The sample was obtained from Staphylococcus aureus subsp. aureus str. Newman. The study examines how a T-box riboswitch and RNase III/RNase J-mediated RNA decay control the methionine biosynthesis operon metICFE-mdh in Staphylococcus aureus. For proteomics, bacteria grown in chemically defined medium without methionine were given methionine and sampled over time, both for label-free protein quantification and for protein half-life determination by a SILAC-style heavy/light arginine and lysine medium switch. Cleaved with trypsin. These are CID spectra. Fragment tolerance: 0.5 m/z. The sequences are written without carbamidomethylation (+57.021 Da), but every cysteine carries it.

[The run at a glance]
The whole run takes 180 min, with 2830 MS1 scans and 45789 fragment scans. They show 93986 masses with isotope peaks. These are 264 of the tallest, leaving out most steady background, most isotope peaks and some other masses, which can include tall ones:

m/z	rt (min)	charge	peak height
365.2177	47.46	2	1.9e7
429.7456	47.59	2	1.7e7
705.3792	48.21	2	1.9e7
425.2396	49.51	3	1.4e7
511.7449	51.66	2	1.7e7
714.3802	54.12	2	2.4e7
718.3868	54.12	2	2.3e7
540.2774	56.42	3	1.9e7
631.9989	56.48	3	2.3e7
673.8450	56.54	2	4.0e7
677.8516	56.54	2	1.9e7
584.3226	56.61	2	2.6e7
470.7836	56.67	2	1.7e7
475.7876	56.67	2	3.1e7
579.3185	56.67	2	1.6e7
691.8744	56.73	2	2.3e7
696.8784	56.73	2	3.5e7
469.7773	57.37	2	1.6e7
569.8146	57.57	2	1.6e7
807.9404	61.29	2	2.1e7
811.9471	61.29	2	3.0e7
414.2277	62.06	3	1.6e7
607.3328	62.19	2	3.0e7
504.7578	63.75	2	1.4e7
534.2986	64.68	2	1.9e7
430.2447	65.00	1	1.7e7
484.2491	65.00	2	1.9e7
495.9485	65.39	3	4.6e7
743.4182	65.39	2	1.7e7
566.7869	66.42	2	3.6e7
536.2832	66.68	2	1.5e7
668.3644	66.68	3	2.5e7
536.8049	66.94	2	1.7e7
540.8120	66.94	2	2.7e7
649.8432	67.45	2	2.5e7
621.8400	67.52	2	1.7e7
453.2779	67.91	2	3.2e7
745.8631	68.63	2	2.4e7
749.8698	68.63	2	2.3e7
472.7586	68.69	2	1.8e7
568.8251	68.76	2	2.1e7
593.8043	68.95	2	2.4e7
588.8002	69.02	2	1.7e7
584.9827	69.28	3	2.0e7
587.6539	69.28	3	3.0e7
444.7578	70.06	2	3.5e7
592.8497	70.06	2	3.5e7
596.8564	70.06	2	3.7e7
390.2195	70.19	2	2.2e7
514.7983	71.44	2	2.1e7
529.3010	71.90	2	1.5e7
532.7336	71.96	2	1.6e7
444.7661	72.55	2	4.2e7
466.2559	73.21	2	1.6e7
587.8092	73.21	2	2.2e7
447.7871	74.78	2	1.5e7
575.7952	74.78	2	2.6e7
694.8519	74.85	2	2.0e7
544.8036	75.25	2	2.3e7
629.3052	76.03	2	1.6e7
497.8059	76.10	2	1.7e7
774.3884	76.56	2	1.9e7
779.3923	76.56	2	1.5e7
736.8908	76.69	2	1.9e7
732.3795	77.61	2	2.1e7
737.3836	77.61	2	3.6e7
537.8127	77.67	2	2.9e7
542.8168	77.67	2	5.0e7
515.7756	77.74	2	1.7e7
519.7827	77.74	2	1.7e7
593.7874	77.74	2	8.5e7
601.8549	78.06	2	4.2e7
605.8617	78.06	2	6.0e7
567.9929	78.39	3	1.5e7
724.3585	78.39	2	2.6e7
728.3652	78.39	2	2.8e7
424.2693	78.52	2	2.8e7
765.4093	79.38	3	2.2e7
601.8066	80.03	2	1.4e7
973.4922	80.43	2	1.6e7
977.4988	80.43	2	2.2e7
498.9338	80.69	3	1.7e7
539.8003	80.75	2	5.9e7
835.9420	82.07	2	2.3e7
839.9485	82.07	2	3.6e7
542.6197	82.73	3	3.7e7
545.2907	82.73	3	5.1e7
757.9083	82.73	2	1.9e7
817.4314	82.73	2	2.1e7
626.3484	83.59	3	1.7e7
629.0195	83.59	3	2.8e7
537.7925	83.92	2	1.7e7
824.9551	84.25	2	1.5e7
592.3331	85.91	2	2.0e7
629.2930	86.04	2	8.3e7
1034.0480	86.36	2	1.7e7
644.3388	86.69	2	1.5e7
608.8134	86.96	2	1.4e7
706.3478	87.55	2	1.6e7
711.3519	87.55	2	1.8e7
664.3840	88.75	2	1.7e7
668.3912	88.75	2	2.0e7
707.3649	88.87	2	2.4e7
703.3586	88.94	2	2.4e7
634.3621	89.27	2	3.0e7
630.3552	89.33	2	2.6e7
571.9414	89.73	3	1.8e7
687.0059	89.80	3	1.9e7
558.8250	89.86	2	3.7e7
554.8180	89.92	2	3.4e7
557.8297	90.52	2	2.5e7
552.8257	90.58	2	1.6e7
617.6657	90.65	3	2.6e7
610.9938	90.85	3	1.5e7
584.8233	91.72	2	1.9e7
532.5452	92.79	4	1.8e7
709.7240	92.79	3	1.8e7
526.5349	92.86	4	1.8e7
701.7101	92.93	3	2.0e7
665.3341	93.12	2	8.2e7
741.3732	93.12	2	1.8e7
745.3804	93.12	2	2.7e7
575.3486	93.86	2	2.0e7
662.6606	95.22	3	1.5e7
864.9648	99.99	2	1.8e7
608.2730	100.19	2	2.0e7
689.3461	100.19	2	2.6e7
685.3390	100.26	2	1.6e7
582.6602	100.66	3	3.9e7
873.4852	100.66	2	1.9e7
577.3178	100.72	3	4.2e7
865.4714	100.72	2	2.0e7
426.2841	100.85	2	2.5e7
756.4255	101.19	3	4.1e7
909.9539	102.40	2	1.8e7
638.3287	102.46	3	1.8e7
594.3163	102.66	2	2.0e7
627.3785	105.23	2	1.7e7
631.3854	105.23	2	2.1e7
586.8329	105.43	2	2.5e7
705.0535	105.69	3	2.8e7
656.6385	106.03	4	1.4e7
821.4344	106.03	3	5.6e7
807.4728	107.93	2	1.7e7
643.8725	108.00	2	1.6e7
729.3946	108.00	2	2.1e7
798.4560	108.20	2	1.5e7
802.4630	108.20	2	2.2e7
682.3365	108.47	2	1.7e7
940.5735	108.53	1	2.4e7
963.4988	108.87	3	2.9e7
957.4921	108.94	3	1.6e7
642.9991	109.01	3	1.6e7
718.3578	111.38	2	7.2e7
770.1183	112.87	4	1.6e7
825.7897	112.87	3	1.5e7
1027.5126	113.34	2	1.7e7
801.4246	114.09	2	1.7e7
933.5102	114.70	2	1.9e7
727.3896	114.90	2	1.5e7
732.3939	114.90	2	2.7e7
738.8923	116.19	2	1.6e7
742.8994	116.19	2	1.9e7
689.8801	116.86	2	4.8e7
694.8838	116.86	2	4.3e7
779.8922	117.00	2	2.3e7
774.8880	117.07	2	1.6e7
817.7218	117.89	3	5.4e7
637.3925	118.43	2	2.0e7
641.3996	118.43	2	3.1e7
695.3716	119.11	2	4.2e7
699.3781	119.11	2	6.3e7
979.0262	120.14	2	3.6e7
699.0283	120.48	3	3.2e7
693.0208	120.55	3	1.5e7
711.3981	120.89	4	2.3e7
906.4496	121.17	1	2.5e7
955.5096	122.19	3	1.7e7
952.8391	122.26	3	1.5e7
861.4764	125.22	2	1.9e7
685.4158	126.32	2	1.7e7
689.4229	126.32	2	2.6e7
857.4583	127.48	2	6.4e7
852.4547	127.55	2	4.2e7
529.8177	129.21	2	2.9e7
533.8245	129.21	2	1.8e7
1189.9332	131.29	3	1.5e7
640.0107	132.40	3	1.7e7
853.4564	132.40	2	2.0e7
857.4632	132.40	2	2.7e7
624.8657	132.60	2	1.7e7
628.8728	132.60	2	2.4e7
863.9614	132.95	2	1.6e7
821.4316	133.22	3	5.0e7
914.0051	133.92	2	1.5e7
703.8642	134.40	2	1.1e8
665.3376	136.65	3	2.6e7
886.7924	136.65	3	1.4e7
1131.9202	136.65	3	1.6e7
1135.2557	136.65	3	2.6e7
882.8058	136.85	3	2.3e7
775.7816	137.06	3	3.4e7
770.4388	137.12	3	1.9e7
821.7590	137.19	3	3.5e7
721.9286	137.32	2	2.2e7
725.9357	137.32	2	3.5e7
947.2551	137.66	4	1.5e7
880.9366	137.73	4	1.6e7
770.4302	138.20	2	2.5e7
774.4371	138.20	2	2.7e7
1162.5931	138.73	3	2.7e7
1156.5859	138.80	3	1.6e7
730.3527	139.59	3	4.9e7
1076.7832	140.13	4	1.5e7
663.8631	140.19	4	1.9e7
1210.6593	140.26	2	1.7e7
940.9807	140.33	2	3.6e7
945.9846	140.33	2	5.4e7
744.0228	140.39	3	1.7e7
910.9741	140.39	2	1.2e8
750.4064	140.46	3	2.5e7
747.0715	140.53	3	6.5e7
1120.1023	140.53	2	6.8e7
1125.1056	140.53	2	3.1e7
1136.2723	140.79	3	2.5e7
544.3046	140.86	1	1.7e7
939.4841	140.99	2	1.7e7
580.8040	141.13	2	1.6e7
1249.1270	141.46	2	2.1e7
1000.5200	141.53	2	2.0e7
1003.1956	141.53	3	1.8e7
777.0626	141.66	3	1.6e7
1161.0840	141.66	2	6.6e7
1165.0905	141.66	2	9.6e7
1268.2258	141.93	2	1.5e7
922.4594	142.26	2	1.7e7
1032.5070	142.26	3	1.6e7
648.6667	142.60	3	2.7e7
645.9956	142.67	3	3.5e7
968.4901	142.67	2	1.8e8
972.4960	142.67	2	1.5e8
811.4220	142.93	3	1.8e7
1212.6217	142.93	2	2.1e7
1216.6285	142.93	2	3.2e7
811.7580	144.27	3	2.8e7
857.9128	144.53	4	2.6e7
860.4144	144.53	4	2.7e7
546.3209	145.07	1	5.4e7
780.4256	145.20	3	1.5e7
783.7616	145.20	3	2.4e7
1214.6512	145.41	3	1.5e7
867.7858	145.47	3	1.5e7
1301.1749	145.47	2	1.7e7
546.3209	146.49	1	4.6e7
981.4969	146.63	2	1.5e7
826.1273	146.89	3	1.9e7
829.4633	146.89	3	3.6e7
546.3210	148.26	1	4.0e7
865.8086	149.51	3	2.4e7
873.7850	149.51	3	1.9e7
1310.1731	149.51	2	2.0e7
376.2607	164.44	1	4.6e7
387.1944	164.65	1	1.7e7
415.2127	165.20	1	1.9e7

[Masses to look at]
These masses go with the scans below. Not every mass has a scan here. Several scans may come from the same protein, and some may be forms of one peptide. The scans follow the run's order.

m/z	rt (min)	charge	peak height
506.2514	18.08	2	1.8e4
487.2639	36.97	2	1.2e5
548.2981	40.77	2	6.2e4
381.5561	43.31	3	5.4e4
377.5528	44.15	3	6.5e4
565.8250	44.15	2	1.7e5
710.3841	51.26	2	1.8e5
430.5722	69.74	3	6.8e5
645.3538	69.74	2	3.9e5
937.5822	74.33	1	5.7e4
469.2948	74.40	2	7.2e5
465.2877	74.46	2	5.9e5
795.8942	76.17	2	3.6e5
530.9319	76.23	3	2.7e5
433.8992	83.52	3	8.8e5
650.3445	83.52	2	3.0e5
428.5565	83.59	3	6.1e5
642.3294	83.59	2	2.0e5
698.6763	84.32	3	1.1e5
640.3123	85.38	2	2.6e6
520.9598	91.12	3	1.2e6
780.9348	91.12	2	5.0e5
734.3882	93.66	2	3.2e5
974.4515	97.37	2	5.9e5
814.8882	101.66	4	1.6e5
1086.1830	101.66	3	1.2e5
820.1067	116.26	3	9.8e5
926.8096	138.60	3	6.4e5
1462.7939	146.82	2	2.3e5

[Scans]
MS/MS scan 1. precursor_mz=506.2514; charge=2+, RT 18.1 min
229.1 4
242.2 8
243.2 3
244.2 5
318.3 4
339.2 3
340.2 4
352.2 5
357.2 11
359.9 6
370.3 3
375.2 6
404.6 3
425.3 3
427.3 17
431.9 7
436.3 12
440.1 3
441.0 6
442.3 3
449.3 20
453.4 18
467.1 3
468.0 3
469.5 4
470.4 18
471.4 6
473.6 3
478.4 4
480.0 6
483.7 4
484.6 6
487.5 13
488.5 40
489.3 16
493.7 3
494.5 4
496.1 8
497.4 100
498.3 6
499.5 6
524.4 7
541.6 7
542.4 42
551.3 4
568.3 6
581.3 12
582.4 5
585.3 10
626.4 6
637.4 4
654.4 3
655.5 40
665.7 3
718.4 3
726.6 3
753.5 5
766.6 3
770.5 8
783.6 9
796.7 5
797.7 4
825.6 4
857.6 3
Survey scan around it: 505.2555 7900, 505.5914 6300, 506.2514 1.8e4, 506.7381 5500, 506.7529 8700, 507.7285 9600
Ranked matches: {"GGNQLDGQSK[Label:13C(6)15N(2)]": "99%"}
Source protein: Serine protease HtrA-like (NWMN_1621, A0A0H3K902)
Assignments: 242.2 y2; 339.2 b4-H2O; 340.2 b4-NH3; 357.2 b4; 370.3 y3; 427.3 y4; 449.3 y8^2; 453.4 b5-NH3; 470.4 b5; 471.4 b5 isotope; 497.4 precursor-H2O^2; 524.4 y5-H2O; 542.4 y5; 568.3 b6-NH3; 585.3 b6; 637.4 y6-H2O; 655.5 y6; 753.5 b8-NH3; 770.5 b8; 783.6 y7

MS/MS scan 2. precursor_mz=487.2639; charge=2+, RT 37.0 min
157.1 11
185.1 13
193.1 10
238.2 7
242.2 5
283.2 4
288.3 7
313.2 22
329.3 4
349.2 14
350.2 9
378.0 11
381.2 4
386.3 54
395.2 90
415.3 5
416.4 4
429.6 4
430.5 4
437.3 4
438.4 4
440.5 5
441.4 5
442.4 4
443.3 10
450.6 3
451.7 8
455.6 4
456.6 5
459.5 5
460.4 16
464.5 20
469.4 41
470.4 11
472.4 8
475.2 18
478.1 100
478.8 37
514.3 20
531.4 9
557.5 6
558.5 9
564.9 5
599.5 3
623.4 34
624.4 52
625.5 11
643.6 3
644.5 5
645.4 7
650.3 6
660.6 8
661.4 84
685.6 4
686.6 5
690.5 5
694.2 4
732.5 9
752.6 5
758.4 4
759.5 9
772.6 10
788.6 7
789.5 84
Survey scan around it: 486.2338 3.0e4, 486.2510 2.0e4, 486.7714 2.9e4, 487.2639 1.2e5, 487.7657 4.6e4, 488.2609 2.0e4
Ranked matches: {"AIQFANSSK[Label:13C(6)15N(2)]": "99%"}
Source protein: Serine protease HtrA-like (NWMN_1621, A0A0H3K902)
Assignments: 185.1 b2; 242.2 y2; 313.2 b3; 329.3 y3; 395.2 y7^2; 443.3 y4; 460.4 b4; 478.1 precursor-H2O^2; 514.3 y5; 531.4 b5; 644.5 y6-NH3; 645.4 b6; 661.4 y6; 732.5 b7; 789.5 y7

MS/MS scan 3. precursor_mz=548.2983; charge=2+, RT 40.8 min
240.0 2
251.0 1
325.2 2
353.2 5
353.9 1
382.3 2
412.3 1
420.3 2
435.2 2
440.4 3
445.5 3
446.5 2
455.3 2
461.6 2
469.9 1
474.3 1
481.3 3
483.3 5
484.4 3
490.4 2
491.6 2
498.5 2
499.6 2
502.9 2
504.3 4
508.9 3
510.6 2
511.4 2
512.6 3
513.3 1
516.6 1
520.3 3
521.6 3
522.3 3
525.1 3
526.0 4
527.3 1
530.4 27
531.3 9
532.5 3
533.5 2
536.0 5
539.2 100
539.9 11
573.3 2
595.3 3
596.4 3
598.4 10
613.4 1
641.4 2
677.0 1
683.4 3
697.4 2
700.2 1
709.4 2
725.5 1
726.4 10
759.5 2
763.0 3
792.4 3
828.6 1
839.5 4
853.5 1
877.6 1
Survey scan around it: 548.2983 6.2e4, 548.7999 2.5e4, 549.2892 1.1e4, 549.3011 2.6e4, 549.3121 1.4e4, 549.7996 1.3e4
Ranked matches: {"QQIQDTLNK[Label:13C(6)15N(2)]": "99%"}
Source protein: Homoserine dehydrogenase (metL, A0A0H3K8E1)
Assignments: 353.2 b3-NH3; 420.3 y7^2; 481.3 b4-NH3; 483.3 y4; 539.2 precursor-H2O^2; 595.3 b5-H2O; 596.4 b5-NH3; 598.4 y5; 697.4 b6-NH3; 726.4 y6; 839.5 y7

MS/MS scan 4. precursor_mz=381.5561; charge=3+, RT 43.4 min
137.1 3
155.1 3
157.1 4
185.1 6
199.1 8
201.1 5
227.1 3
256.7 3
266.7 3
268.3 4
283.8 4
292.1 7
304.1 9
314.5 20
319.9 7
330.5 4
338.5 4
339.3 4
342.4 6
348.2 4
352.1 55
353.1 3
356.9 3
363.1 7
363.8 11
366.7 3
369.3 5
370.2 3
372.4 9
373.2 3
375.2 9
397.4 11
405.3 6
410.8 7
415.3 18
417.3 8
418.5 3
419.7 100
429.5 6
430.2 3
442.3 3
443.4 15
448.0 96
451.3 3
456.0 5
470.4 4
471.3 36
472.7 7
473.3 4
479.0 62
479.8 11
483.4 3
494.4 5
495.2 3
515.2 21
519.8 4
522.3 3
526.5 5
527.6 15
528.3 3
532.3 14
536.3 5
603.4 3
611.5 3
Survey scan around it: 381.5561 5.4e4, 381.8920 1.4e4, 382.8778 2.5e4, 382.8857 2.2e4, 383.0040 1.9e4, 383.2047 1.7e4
Ranked matches: {"LKQLGADIER": "99%"}
Source protein: UDP-N-acetylglucosamine 1-carboxyvinyltransferase 1 (murA1, Q931H5)
Assignments: 304.1 y2; 352.1 b3-H2O; 353.1 b3-H2O isotope; 363.8 b7^2; 417.3 y3; 483.4 b4; 515.2 y9^2 or y4-NH3; 532.3 y4; 603.4 y5; 611.5 b6

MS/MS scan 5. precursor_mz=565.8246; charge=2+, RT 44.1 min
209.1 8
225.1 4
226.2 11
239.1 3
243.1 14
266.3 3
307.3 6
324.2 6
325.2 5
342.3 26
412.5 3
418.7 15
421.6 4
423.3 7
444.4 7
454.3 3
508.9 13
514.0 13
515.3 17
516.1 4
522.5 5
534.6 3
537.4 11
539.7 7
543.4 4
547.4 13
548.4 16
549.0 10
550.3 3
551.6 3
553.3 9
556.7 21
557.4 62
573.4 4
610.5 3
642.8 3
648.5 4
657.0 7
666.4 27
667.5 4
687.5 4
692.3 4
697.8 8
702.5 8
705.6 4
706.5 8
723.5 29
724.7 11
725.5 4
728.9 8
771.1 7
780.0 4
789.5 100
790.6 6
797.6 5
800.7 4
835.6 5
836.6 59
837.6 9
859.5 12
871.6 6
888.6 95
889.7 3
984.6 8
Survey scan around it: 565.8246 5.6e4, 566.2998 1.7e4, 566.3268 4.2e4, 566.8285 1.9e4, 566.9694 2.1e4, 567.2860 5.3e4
Ranked matches: {"NKVSEEIALK": "99%"}
Source protein: Serine--tRNA ligase (serS, A6QD48)
Assignments: 225.1 b2-H2O; 226.2 b2-NH3; 243.1 b2; 324.2 b3-H2O; 342.3 b3; 444.4 y4; 508.9 y9^2; 573.4 y5; 687.5 b6; 702.5 y6; 789.5 y7; 790.6 y7 isotope; 800.7 b7; 888.6 y8; 889.7 y8 isotope; 984.6 b9

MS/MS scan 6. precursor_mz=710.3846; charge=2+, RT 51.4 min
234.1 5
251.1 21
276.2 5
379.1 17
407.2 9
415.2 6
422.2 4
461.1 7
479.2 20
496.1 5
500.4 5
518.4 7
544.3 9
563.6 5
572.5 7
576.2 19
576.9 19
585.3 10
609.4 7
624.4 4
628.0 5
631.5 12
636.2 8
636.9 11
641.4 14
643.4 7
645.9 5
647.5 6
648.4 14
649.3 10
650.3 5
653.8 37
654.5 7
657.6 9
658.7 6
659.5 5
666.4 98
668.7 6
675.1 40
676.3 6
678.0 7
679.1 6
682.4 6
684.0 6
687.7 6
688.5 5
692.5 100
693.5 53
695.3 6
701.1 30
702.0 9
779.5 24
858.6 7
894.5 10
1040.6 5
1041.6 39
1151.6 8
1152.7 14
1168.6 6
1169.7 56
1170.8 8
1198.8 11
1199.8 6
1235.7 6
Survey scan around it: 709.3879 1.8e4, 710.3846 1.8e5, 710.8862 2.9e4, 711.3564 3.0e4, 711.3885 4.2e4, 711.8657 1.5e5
Ranked matches: {"LHQFDK[Label:13C(6)15N(2)]VEMVR[Label:13C(6)15N(4)]": "99%"}
Source protein: Serine--tRNA ligase (serS, A6QD48)
Assignments: 234.1 b2-NH3; 251.1 b2; 379.1 b3; 415.2 y3; 544.3 y4; 585.3 y9^2; 624.4 b5-NH3; 641.4 b5; 643.4 y5; 653.8 y10^2; 701.1 precursor-H2O^2; 779.5 y6; 858.6 b7-H2O; 894.5 y7; 1041.6 y8; 1151.6 y9-H2O; 1152.7 y9-NH3; 1169.7 y9; 1170.8 y9 isotope; 1235.7 b10

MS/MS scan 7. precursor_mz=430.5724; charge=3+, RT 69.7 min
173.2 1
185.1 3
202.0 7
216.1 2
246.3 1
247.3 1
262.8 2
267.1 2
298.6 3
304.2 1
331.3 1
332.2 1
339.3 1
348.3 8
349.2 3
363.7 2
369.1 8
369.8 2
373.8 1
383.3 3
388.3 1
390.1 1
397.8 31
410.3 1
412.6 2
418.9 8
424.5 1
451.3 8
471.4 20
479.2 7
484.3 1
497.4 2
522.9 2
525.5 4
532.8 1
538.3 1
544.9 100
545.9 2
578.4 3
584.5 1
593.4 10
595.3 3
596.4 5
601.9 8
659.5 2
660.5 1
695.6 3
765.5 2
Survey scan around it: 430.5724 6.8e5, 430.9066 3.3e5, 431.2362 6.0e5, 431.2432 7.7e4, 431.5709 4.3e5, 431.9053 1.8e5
Ranked matches: {"SNFFVVVNHVK": "99%"}
Source protein: Homoserine dehydrogenase (metL, A0A0H3K8E1)
Assignments: 185.1 b2-NH3; 202.0 b2; 349.2 b3; 383.3 y3; 471.4 y8^2; 479.2 b4-NH3; 497.4 y4; 544.9 y9^2; 593.4 y10-NH3^2; 595.3 b5; 596.4 y5; 601.9 y10^2; 695.6 y6

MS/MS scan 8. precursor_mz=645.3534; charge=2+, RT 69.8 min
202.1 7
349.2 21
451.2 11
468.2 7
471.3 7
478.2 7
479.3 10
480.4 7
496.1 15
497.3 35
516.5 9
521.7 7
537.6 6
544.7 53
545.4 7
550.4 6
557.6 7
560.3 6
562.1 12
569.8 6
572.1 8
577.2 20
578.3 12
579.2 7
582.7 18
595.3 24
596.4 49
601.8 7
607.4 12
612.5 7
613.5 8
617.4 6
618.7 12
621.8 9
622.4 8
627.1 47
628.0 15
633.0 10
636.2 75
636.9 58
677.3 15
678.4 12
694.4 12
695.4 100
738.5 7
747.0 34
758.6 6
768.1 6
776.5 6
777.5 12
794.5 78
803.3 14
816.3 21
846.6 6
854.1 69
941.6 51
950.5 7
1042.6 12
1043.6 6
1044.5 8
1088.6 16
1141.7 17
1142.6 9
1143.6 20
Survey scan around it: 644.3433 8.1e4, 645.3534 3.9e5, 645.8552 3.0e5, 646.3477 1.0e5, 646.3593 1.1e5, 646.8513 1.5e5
The same neutral mass as scan 7, in a different charge state and at about the same time. Recurring here: scan 7's b3, b5, y4, y5, y6, y8^2, y9^2 and y10^2.
Ranked matches: {"SNFFVVVNHVK": "99%"}
Source protein: Homoserine dehydrogenase (metL, A0A0H3K8E1)
Assignments: 202.1 b2; 349.2 b3; 468.2 a4; 471.3 y8^2; 478.2 b4-H2O; 479.3 y4-H2O or b4-NH3; 496.1 b4; 497.3 y4; 544.7 y9^2; 577.2 b5-H2O; 595.3 b5; 596.4 y5; 601.8 y10^2; 636.2 precursor-H2O^2; 677.3 b6-NH3; 694.4 b6; 695.4 y6; 777.5 y7-NH3; 794.5 y7; 941.6 y8; 1044.5 b9; 1088.6 y9; 1143.6 b10

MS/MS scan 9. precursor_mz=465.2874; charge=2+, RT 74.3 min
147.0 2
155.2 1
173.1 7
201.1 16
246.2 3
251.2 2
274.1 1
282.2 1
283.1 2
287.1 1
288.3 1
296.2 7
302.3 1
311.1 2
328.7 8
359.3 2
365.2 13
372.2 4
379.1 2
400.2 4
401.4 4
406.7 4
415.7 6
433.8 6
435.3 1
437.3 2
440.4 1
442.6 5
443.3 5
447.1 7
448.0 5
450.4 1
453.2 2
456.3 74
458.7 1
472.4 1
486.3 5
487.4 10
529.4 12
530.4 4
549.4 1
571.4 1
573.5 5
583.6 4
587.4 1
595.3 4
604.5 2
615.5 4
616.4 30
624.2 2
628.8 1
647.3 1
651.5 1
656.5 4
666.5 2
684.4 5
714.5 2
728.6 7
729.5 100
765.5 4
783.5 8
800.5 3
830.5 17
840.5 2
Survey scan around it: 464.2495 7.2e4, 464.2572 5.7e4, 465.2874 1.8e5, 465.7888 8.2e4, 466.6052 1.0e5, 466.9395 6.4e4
Ranked matches: {"VTIEQLVK": "99%"}
Source protein: Serine protease HtrA-like (NWMN_1621, A0A0H3K902)
Assignments: 147.0 y1; 173.1 a2; 201.1 b2; 246.2 y2; 296.2 b3-H2O; 365.2 y6^2; 443.3 b4; 456.3 precursor-H2O^2; 487.4 y4; 616.4 y5; 666.5 b6-H2O; 684.4 b6; 729.5 y6; 765.5 b7-H2O; 783.5 b7; 830.5 y7

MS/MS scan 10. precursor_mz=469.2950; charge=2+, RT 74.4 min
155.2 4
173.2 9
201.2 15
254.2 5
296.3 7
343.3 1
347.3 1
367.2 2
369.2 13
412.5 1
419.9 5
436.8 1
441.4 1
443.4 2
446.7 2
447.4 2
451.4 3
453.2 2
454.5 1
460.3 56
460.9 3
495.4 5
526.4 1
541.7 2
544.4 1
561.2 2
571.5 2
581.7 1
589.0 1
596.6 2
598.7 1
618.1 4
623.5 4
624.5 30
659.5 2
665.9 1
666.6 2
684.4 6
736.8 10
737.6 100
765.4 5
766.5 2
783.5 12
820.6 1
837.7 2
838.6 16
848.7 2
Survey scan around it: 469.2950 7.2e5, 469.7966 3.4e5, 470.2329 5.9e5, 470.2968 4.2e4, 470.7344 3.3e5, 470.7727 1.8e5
Relative to scan 9, the neutral mass is about 8.02 Da heavier. Shared peaks include that scan's b2, b4, b6 and b7. Moved by the same mass: that scan's y1 to 155.2, y2 to 254.2, y4 to 495.4, y5 to 624.5, y6 to 737.6.
Ranked matches: {"VTIEQLVK[Label:13C(6)15N(2)]": "99%"}
Source protein: Serine protease HtrA-like (NWMN_1621, A0A0H3K902)
Assignments: 155.2 y1; 173.2 a2; 201.2 b2; 254.2 y2; 296.3 b3-H2O; 369.2 y6^2; 419.9 y7^2; 443.4 b4; 460.3 precursor-H2O^2; 495.4 y4; 624.5 y5; 684.4 b6; 737.6 y6; 765.4 b7-H2O; 783.5 b7; 838.6 y7

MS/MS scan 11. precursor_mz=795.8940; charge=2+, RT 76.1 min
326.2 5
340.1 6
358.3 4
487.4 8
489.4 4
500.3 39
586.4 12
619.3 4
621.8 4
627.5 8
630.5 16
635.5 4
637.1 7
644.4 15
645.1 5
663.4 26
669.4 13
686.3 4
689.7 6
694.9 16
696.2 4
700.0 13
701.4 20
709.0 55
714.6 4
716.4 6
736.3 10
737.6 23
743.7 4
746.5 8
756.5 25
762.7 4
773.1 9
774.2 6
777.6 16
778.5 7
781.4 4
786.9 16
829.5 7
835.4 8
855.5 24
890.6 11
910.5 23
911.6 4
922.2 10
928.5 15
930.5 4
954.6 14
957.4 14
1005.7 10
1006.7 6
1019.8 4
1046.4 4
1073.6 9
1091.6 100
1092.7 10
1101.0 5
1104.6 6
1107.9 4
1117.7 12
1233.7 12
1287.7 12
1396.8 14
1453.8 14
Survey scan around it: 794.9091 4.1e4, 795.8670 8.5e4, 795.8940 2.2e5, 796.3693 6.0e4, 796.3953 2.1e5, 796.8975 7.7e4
Ranked matches: {"HGYEVDKVYPVEGV": "99%"}
Source protein: Homoserine dehydrogenase (metL, A0A0H3K8E1)
Assignments: 340.1 b3-H2O; 358.3 b3; 487.4 b4; 500.3 y5; 586.4 b5; 663.4 y6; 701.4 b6; 709.0 b12^2; 737.6 b13^2; 786.9 precursor-H2O^2; 829.5 b7; 890.6 y8; 910.5 b8-H2O; 928.5 b8; 1005.7 y9; 1006.7 y9 isotope; 1073.6 b9-H2O; 1091.6 b9; 1092.7 b9 isotope; 1104.6 y10; 1233.7 y11; 1287.7 b11; 1396.8 y12; 1453.8 y13

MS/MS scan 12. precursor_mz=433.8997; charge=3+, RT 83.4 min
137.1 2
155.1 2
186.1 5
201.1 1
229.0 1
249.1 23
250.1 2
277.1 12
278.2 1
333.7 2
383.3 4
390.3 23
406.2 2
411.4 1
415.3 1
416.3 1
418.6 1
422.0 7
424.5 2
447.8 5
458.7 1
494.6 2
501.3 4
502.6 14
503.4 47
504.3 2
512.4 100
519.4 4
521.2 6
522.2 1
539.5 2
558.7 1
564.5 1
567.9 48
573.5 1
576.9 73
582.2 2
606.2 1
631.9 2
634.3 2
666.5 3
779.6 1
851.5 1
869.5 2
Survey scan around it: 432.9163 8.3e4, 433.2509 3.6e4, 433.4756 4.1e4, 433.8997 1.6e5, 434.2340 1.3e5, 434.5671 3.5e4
Ranked matches: {"FEEDLFK[Label:13C(6)15N(2)]VEK[Label:13C(6)15N(2)]": "99%"}
Source protein: Serine--tRNA ligase (serS, A6QD48)
Assignments: 155.1 y1; 249.1 a2; 277.1 b2; 383.3 y3; 390.3 y6^2; 447.8 y7^2; 503.4 y8-H2O^2; 512.4 y8^2; 519.4 y4; 521.2 b4; 522.2 b4 isotope; 567.9 y9-H2O^2; 576.9 y9^2; 634.3 b5; 666.5 y5; 779.6 y6

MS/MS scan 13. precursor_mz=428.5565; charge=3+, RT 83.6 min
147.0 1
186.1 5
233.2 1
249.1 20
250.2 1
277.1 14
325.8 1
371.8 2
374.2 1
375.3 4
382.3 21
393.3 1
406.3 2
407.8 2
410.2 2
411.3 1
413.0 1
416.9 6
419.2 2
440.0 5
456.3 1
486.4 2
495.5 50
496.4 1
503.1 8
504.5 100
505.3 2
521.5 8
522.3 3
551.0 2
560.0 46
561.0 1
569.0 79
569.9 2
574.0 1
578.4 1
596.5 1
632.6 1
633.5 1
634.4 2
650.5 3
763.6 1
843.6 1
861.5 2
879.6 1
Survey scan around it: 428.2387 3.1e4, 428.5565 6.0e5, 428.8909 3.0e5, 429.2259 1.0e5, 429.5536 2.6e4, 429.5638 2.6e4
Compared with scan 12, this peptide measures about 16.03 Da lighter. Shared peaks include that scan's b2 and b4. Shifted by that mass, divided by the ion's charge: that scan's y5 to 650.5, y7^2 to 440.0, y8^2 to 504.5, y9^2 to 569.0.
Ranked matches: {"FEEDLFKVEK": "99%"}
Source protein: Serine--tRNA ligase (serS, A6QD48)
Assignments: 249.1 a2; 277.1 b2; 375.3 y3; 382.3 y6^2 or b6-H2O^2; 440.0 y7^2; 495.5 y8-H2O^2; 503.1 b4-H2O or y4; 504.5 y8^2; 521.5 b4; 522.3 b4 isotope; 560.0 y9-H2O^2; 569.0 y9^2; 650.5 y5

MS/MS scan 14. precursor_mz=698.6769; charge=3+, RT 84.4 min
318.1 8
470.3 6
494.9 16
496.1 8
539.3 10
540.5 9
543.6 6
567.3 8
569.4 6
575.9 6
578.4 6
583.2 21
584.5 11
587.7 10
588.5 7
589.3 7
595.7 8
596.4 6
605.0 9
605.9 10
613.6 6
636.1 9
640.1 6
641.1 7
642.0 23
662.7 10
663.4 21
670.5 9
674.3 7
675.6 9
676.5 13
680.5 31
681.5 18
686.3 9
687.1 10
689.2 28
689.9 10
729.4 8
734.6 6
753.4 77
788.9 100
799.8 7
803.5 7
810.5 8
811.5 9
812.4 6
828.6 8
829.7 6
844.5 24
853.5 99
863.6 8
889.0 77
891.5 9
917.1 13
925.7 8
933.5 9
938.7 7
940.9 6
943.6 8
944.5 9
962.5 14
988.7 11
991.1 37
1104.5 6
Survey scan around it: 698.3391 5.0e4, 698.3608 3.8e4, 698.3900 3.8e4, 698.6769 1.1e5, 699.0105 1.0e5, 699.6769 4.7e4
Ranked matches: {"LGFAEADPTDDVEGVDAAR[Label:13C(6)15N(4)]K[Label:13C(6)15N(2)]": "99%"}
Source protein: Homoserine dehydrogenase (metL, A0A0H3K8E1)
Assignments: 318.1 b3; 539.3 y10^2; 578.4 y5; 680.5 b13^2; 686.3 b7-H2O; 734.6 y7; 753.4 y14^2; 788.9 y15^2; 844.5 y16-H2O^2; 853.5 y16^2; 863.6 y8; 889.0 y17^2; 944.5 y9-H2O; 962.5 y9 or y18^2; 991.1 y19^2

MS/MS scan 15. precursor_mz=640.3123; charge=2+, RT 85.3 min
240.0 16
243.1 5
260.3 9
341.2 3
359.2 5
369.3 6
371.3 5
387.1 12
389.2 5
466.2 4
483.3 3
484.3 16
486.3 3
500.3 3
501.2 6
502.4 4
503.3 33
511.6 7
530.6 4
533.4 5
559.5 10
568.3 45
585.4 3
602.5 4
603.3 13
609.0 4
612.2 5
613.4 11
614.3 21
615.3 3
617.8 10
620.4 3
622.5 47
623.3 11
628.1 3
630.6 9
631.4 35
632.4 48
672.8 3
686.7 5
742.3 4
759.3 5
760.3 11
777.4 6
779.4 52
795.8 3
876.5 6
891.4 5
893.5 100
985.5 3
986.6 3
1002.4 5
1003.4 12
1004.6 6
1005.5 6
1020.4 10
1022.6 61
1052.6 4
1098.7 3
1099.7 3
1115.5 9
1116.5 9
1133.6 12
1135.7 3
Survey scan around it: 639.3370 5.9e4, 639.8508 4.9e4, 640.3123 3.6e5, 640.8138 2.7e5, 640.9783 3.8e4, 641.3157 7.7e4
Ranked matches: {"GSIENFENELK": "99%"}
Source protein: Homoserine dehydrogenase (metL, A0A0H3K8E1)
Assignments: 240.0 b3-H2O; 243.1 y2-NH3; 260.3 y2; 359.2 a4; 369.3 b4-H2O; 371.3 y3-H2O; 387.1 b4; 389.2 y3; 483.3 b5-H2O; 484.3 b5-NH3; 486.3 y4-NH3; 501.2 b5; 503.3 y4; 559.5 y9-H2O^2; 568.3 y9^2; 614.3 y5-H2O; 620.4 a6; 631.4 precursor-H2O^2; 632.4 y5; 760.3 b7-NH3; 777.4 b7; 779.4 y6; 876.5 y7-NH3; 891.4 b8; 893.5 y7; 1002.4 b9-H2O; 1003.4 b9-NH3; 1020.4 b9; 1022.6 y8; 1115.5 b10-H2O; 1116.5 b10-NH3; 1133.6 b10; 1135.7 y9

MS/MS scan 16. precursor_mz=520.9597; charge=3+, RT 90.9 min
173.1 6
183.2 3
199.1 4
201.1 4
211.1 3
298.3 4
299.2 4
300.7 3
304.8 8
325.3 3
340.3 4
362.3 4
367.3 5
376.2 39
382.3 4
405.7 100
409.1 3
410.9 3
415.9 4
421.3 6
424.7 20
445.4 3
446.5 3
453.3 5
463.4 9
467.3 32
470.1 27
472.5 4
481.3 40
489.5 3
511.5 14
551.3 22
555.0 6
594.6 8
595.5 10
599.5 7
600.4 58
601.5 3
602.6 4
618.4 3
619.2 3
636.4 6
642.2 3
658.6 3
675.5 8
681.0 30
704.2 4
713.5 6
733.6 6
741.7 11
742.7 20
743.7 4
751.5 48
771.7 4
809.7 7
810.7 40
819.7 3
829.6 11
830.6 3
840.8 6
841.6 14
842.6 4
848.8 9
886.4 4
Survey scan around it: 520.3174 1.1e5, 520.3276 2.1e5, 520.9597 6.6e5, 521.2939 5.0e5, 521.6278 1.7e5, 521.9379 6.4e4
Ranked matches: {"SLAHNIDPIFQIGK[Label:13C(6)15N(2)]": "99%"}
Source protein: Uncharacterized protein (NWMN_1497, A0A0H3K8F9)
Assignments: 183.2 b2-H2O; 201.1 b2; 325.3 y3; 376.2 b7^2; 405.7 y7^2; 424.7 b8^2; 453.3 y4; 463.4 y8^2; 481.3 b9^2; 555.0 b10^2; 600.4 y5; 601.5 y5 isotope; 675.5 b12^2; 681.0 y12^2; 704.2 b13^2; 713.5 y6; 751.5 b7; 810.7 y7; 848.8 b8

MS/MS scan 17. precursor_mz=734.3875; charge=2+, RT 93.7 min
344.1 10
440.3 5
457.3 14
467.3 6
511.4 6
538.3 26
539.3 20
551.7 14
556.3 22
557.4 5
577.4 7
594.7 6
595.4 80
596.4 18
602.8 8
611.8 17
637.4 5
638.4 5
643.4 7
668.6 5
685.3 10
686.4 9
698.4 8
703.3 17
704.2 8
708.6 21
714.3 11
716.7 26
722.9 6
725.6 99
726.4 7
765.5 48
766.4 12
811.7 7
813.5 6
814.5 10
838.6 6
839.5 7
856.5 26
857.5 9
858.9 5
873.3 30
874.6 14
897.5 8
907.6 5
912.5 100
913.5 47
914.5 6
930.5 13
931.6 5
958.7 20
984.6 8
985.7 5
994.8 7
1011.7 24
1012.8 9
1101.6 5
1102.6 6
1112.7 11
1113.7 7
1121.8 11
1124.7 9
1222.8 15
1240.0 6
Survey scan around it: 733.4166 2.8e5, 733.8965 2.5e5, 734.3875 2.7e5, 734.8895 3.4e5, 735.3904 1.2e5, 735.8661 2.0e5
Ranked matches: {"NNDLVFGIGPAGTGK[Label:13C(6)15N(2)]": "99%"}
Source protein: PhoH-like protein (phoH, A0A0H3KCZ9)
Assignments: 344.1 b3; 440.3 b4-NH3; 457.3 b4; 538.3 y6 or b5-H2O; 556.3 b5; 557.4 b5 isotope; 577.4 y7-H2O; 595.4 y7; 596.4 y7 isotope; 685.3 b6-H2O; 703.3 b6; 704.2 b6 isotope; 725.6 precursor-H2O^2; 765.5 y9; 766.4 y9 isotope; 856.5 b8-NH3; 857.5 b8-NH3 isotope; 873.3 b8; 912.5 y10; 913.5 y10 isotope; 930.5 b9; 931.6 b9 isotope; 1011.7 y11; 1012.8 y11 isotope; 1124.7 y12

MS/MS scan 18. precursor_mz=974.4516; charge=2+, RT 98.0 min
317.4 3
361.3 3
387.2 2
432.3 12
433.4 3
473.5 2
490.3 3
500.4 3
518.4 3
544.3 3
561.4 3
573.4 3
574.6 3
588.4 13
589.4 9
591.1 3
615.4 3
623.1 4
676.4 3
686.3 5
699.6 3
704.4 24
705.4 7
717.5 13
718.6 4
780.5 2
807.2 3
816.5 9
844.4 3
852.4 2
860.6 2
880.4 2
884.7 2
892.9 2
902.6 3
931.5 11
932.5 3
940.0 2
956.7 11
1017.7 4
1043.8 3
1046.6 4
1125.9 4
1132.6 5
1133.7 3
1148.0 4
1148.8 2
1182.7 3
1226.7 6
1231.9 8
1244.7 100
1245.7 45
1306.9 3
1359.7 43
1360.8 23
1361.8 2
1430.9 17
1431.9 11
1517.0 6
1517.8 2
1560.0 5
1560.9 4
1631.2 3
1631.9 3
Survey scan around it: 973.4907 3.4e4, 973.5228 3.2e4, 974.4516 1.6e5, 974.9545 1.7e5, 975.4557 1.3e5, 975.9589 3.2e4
Relative to scan 14, the neutral mass is about 146.12 Da lighter. Shifted by that mass, divided by the ion's charge: that scan's y5 to 432.3 (y4 here), y7 to 588.4 (y6 here), y8 to 717.5 (y7 here), y16^2 to 780.5 (y15^2 here).
Ranked matches: {"LGFAEADPTDDVEGVDAAR": "99%"}
Source protein: Homoserine dehydrogenase (metL, A0A0H3K8E1)
Assignments: 317.4 y3; 361.3 a4; 432.3 y4; 433.4 y4 isotope; 490.3 a5; 500.4 b5-H2O; 518.4 b5; 561.4 a6; 588.4 y6; 623.1 y12^2; 676.4 a7; 686.3 b7-H2O; 699.6 y7-H2O; 704.4 b7; 705.4 b7 isotope; 717.5 y7; 718.6 y7 isotope; 780.5 y15^2; 816.5 y8; 884.7 b9-H2O; 902.6 b9; 931.5 y9; 932.5 y9 isotope; 1017.7 b10; 1046.6 y10; 1132.6 b11; 1133.7 b11 isotope; 1226.7 y12-H2O; 1231.9 b12; 1244.7 y12; 1245.7 y12 isotope; 1359.7 y13; 1430.9 y14; 1431.9 y14 isotope; 1560.0 y15; 1560.9 y15 isotope; 1631.9 b16

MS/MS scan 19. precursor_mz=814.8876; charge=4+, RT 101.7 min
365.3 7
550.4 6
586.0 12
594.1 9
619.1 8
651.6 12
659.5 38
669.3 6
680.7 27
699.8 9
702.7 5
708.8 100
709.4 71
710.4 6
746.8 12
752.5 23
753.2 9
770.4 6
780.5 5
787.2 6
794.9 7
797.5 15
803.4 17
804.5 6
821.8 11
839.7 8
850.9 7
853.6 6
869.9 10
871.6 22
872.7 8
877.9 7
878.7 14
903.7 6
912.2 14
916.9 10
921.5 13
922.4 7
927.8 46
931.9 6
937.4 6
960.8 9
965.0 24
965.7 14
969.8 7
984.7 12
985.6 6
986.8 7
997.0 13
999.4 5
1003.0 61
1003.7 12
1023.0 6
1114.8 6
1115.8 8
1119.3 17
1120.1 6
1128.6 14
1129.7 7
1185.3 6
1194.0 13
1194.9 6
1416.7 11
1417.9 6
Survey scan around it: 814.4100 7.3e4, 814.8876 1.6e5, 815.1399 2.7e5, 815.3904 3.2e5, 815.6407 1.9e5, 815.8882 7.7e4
Ranked matches: {"HTTQHGYTEMMVPQLVNADTMYGTGQLPK[Label:13C(6)15N(2)]": "99%"}
Source protein: Serine--tRNA ligase (serS, A6QD48)
Assignments: 365.3 y3; 550.4 y5; 586.0 b15^3; 594.1 b10^2; 619.1 b16^3; 651.6 y6; 659.5 b11^2; 680.7 b18^3; 702.7 y13^2; 708.8 y7; 797.5 a7; 821.8 b14^2; 853.6 y8-H2O; 869.9 b23^3 or b15-NH3^2; 871.6 y8; 912.2 y17-H2O^2; 927.8 b16^2; 965.0 b26^3; 984.7 b17^2 or y9-H2O; 1119.3 b20-H2O^2; 1194.0 b21^2; 1416.7 b12; 1417.9 b12 isotope

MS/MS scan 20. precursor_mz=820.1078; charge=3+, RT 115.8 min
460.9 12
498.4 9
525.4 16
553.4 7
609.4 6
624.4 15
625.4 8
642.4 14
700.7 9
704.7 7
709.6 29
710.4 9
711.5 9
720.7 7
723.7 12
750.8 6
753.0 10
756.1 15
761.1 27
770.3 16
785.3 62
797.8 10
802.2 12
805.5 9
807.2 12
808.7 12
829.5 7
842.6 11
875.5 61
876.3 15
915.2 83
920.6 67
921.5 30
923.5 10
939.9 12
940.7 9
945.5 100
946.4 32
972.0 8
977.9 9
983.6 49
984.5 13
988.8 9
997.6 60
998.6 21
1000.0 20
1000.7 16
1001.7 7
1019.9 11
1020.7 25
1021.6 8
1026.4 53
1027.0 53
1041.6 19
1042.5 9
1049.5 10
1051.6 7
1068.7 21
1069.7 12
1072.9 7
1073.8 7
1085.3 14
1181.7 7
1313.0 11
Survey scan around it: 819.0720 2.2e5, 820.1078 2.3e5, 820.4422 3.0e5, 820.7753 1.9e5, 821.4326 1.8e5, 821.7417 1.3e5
Ranked matches: not identified

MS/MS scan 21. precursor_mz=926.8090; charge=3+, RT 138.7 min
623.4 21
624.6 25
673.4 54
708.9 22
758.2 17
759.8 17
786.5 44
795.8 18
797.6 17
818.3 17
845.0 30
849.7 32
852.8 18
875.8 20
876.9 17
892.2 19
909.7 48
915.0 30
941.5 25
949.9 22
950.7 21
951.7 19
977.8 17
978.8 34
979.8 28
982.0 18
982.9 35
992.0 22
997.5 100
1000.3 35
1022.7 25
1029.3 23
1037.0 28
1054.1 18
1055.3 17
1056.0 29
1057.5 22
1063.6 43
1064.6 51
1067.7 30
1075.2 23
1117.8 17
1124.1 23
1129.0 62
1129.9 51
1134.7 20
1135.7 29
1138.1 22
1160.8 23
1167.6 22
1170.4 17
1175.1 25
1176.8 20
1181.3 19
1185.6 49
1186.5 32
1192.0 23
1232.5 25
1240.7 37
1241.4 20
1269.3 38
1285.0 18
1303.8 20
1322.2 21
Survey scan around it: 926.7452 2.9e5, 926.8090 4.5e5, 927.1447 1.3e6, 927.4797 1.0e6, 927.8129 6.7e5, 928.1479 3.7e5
Ranked matches: {"TLIENAAK[Label:13C(6)15N(2)]EPEIVDLANYINEMGGR[Label:13C(6)15N(4)]": "99%"}
Source protein: UDP-N-acetylglucosamine 1-carboxyvinyltransferase 1 (murA1, Q931H5)
Assignments: 673.4 y6; 786.5 y7; 849.7 b8 or b16-H2O^2; 852.8 y15^2; 978.8 b9; 997.5 b18^2; 1063.6 y9; 1134.7 y10; 1240.7 b22^2; 1269.3 b23^2

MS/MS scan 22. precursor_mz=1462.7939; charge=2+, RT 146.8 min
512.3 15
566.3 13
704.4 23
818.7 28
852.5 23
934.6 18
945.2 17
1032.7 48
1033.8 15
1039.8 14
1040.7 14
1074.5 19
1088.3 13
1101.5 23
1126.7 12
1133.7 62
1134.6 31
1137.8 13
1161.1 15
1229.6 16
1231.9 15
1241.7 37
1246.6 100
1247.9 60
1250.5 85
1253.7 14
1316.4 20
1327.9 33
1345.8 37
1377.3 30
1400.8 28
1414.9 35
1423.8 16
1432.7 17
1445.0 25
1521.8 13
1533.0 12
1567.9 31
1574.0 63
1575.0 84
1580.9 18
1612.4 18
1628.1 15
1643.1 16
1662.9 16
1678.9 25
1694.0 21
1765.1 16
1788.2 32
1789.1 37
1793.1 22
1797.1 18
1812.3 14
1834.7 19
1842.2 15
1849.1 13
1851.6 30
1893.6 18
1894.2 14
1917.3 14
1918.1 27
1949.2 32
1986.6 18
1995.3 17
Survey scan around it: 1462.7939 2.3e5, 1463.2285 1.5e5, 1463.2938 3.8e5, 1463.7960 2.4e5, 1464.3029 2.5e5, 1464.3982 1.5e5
Ranked matches: {"LVNVPALSDVETINNVLTTLNADVTYK[Label:13C(6)15N(2)]": "90%"}
Source protein: UDP-N-acetylglucosamine 1-carboxyvinyltransferase 1 (murA1, Q931H5)
Assignments: 704.4 y6; 818.7 y7; 1032.7 y9; 1033.8 y9 isotope; 1133.7 y10; 1134.6 y10 isotope; 1137.8 b11; 1246.6 y11; 1250.5 y23^2; 1345.8 y12; 1574.0 y14; 1678.9 b16; 1788.2 y16; 1789.1 y16 isotope; 1917.3 y17

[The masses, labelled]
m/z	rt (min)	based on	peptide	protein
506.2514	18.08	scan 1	GGNQLDGQSK[Label:13C(6)15N(2)]	Serine protease HtrA-like (A0A0H3K902)
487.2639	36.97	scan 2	AIQFANSSK[Label:13C(6)15N(2)]	Serine protease HtrA-like (A0A0H3K902)
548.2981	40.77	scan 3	QQIQDTLNK[Label:13C(6)15N(2)]	metL
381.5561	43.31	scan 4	LKQLGADIER	murA1
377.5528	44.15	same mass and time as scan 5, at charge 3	NKVSEEIALK	serS
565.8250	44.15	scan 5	NKVSEEIALK	serS
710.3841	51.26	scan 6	LHQFDK[Label:13C(6)15N(2)]VEMVR[Label:13C(6)15N(4)]	serS
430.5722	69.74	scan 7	SNFFVVVNHVK	metL
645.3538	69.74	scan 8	SNFFVVVNHVK	metL
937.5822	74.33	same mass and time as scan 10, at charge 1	VTIEQLVK[Label:13C(6)15N(2)]	Serine protease HtrA-like (A0A0H3K902)
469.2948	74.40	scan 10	VTIEQLVK[Label:13C(6)15N(2)]	Serine protease HtrA-like (A0A0H3K902)
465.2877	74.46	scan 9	VTIEQLVK	Serine protease HtrA-like (A0A0H3K902)
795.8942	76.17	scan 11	HGYEVDKVYPVEGV	metL
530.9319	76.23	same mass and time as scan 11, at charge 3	HGYEVDKVYPVEGV	metL
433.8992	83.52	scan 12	FEEDLFK[Label:13C(6)15N(2)]VEK[Label:13C(6)15N(2)]	serS
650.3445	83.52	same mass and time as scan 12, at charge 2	FEEDLFK[Label:13C(6)15N(2)]VEK[Label:13C(6)15N(2)]	serS
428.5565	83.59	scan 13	FEEDLFKVEK	serS
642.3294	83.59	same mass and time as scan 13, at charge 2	FEEDLFKVEK	serS
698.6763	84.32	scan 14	LGFAEADPTDDVEGVDAAR[Label:13C(6)15N(4)]K[Label:13C(6)15N(2)]	metL
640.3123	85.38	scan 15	GSIENFENELK	metL
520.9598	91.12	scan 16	SLAHNIDPIFQIGK[Label:13C(6)15N(2)]	Uncharacterized protein (A0A0H3K8F9)
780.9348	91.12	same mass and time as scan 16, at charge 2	SLAHNIDPIFQIGK[Label:13C(6)15N(2)]	Uncharacterized protein (A0A0H3K8F9)
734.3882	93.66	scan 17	NNDLVFGIGPAGTGK[Label:13C(6)15N(2)]	phoH
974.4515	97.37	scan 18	LGFAEADPTDDVEGVDAAR	metL
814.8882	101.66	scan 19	HTTQHGYTEMMVPQLVNADTMYGTGQLPK[Label:13C(6)15N(2)]	serS
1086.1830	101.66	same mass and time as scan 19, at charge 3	HTTQHGYTEMMVPQLVNADTMYGTGQLPK[Label:13C(6)15N(2)]	serS
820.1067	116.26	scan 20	unknown	-
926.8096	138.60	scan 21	TLIENAAK[Label:13C(6)15N(2)]EPEIVDLANYINEMGGR[Label:13C(6)15N(4)]	murA1
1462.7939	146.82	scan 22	LVNVPALSDVETINNVLTTLNADVTYK[Label:13C(6)15N(2)]	murA1

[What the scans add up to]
- Scans 1, 2, 9 and 10: 3 peptides of Serine protease HtrA-like (NWMN_1621, A0A0H3K902). These scans cover residues 71-80, 188-196 and 293-300 of its 424 residues.
- Scans 3, 7, 8, 11, 14, 15 and 18: 6 peptides of Homoserine dehydrogenase (metL, A0A0H3K8E1). These scans cover residues 27-35, 186-205, 355-376 and 413-426 of its 426 residues.
- Scans 4, 21 and 22: 3 peptides of UDP-N-acetylglucosamine 1-carboxyvinyltransferase 1 (murA1, Q931H5). These scans cover residues 42-68, 184-208 and 409-418 of its 421 residues.
- Scans 5, 6, 12, 13 and 19: 4 peptides of Serine--tRNA ligase (serS, A6QD48). These scans cover residues 53-62, 185-223 and 278-288 of its 428 residues.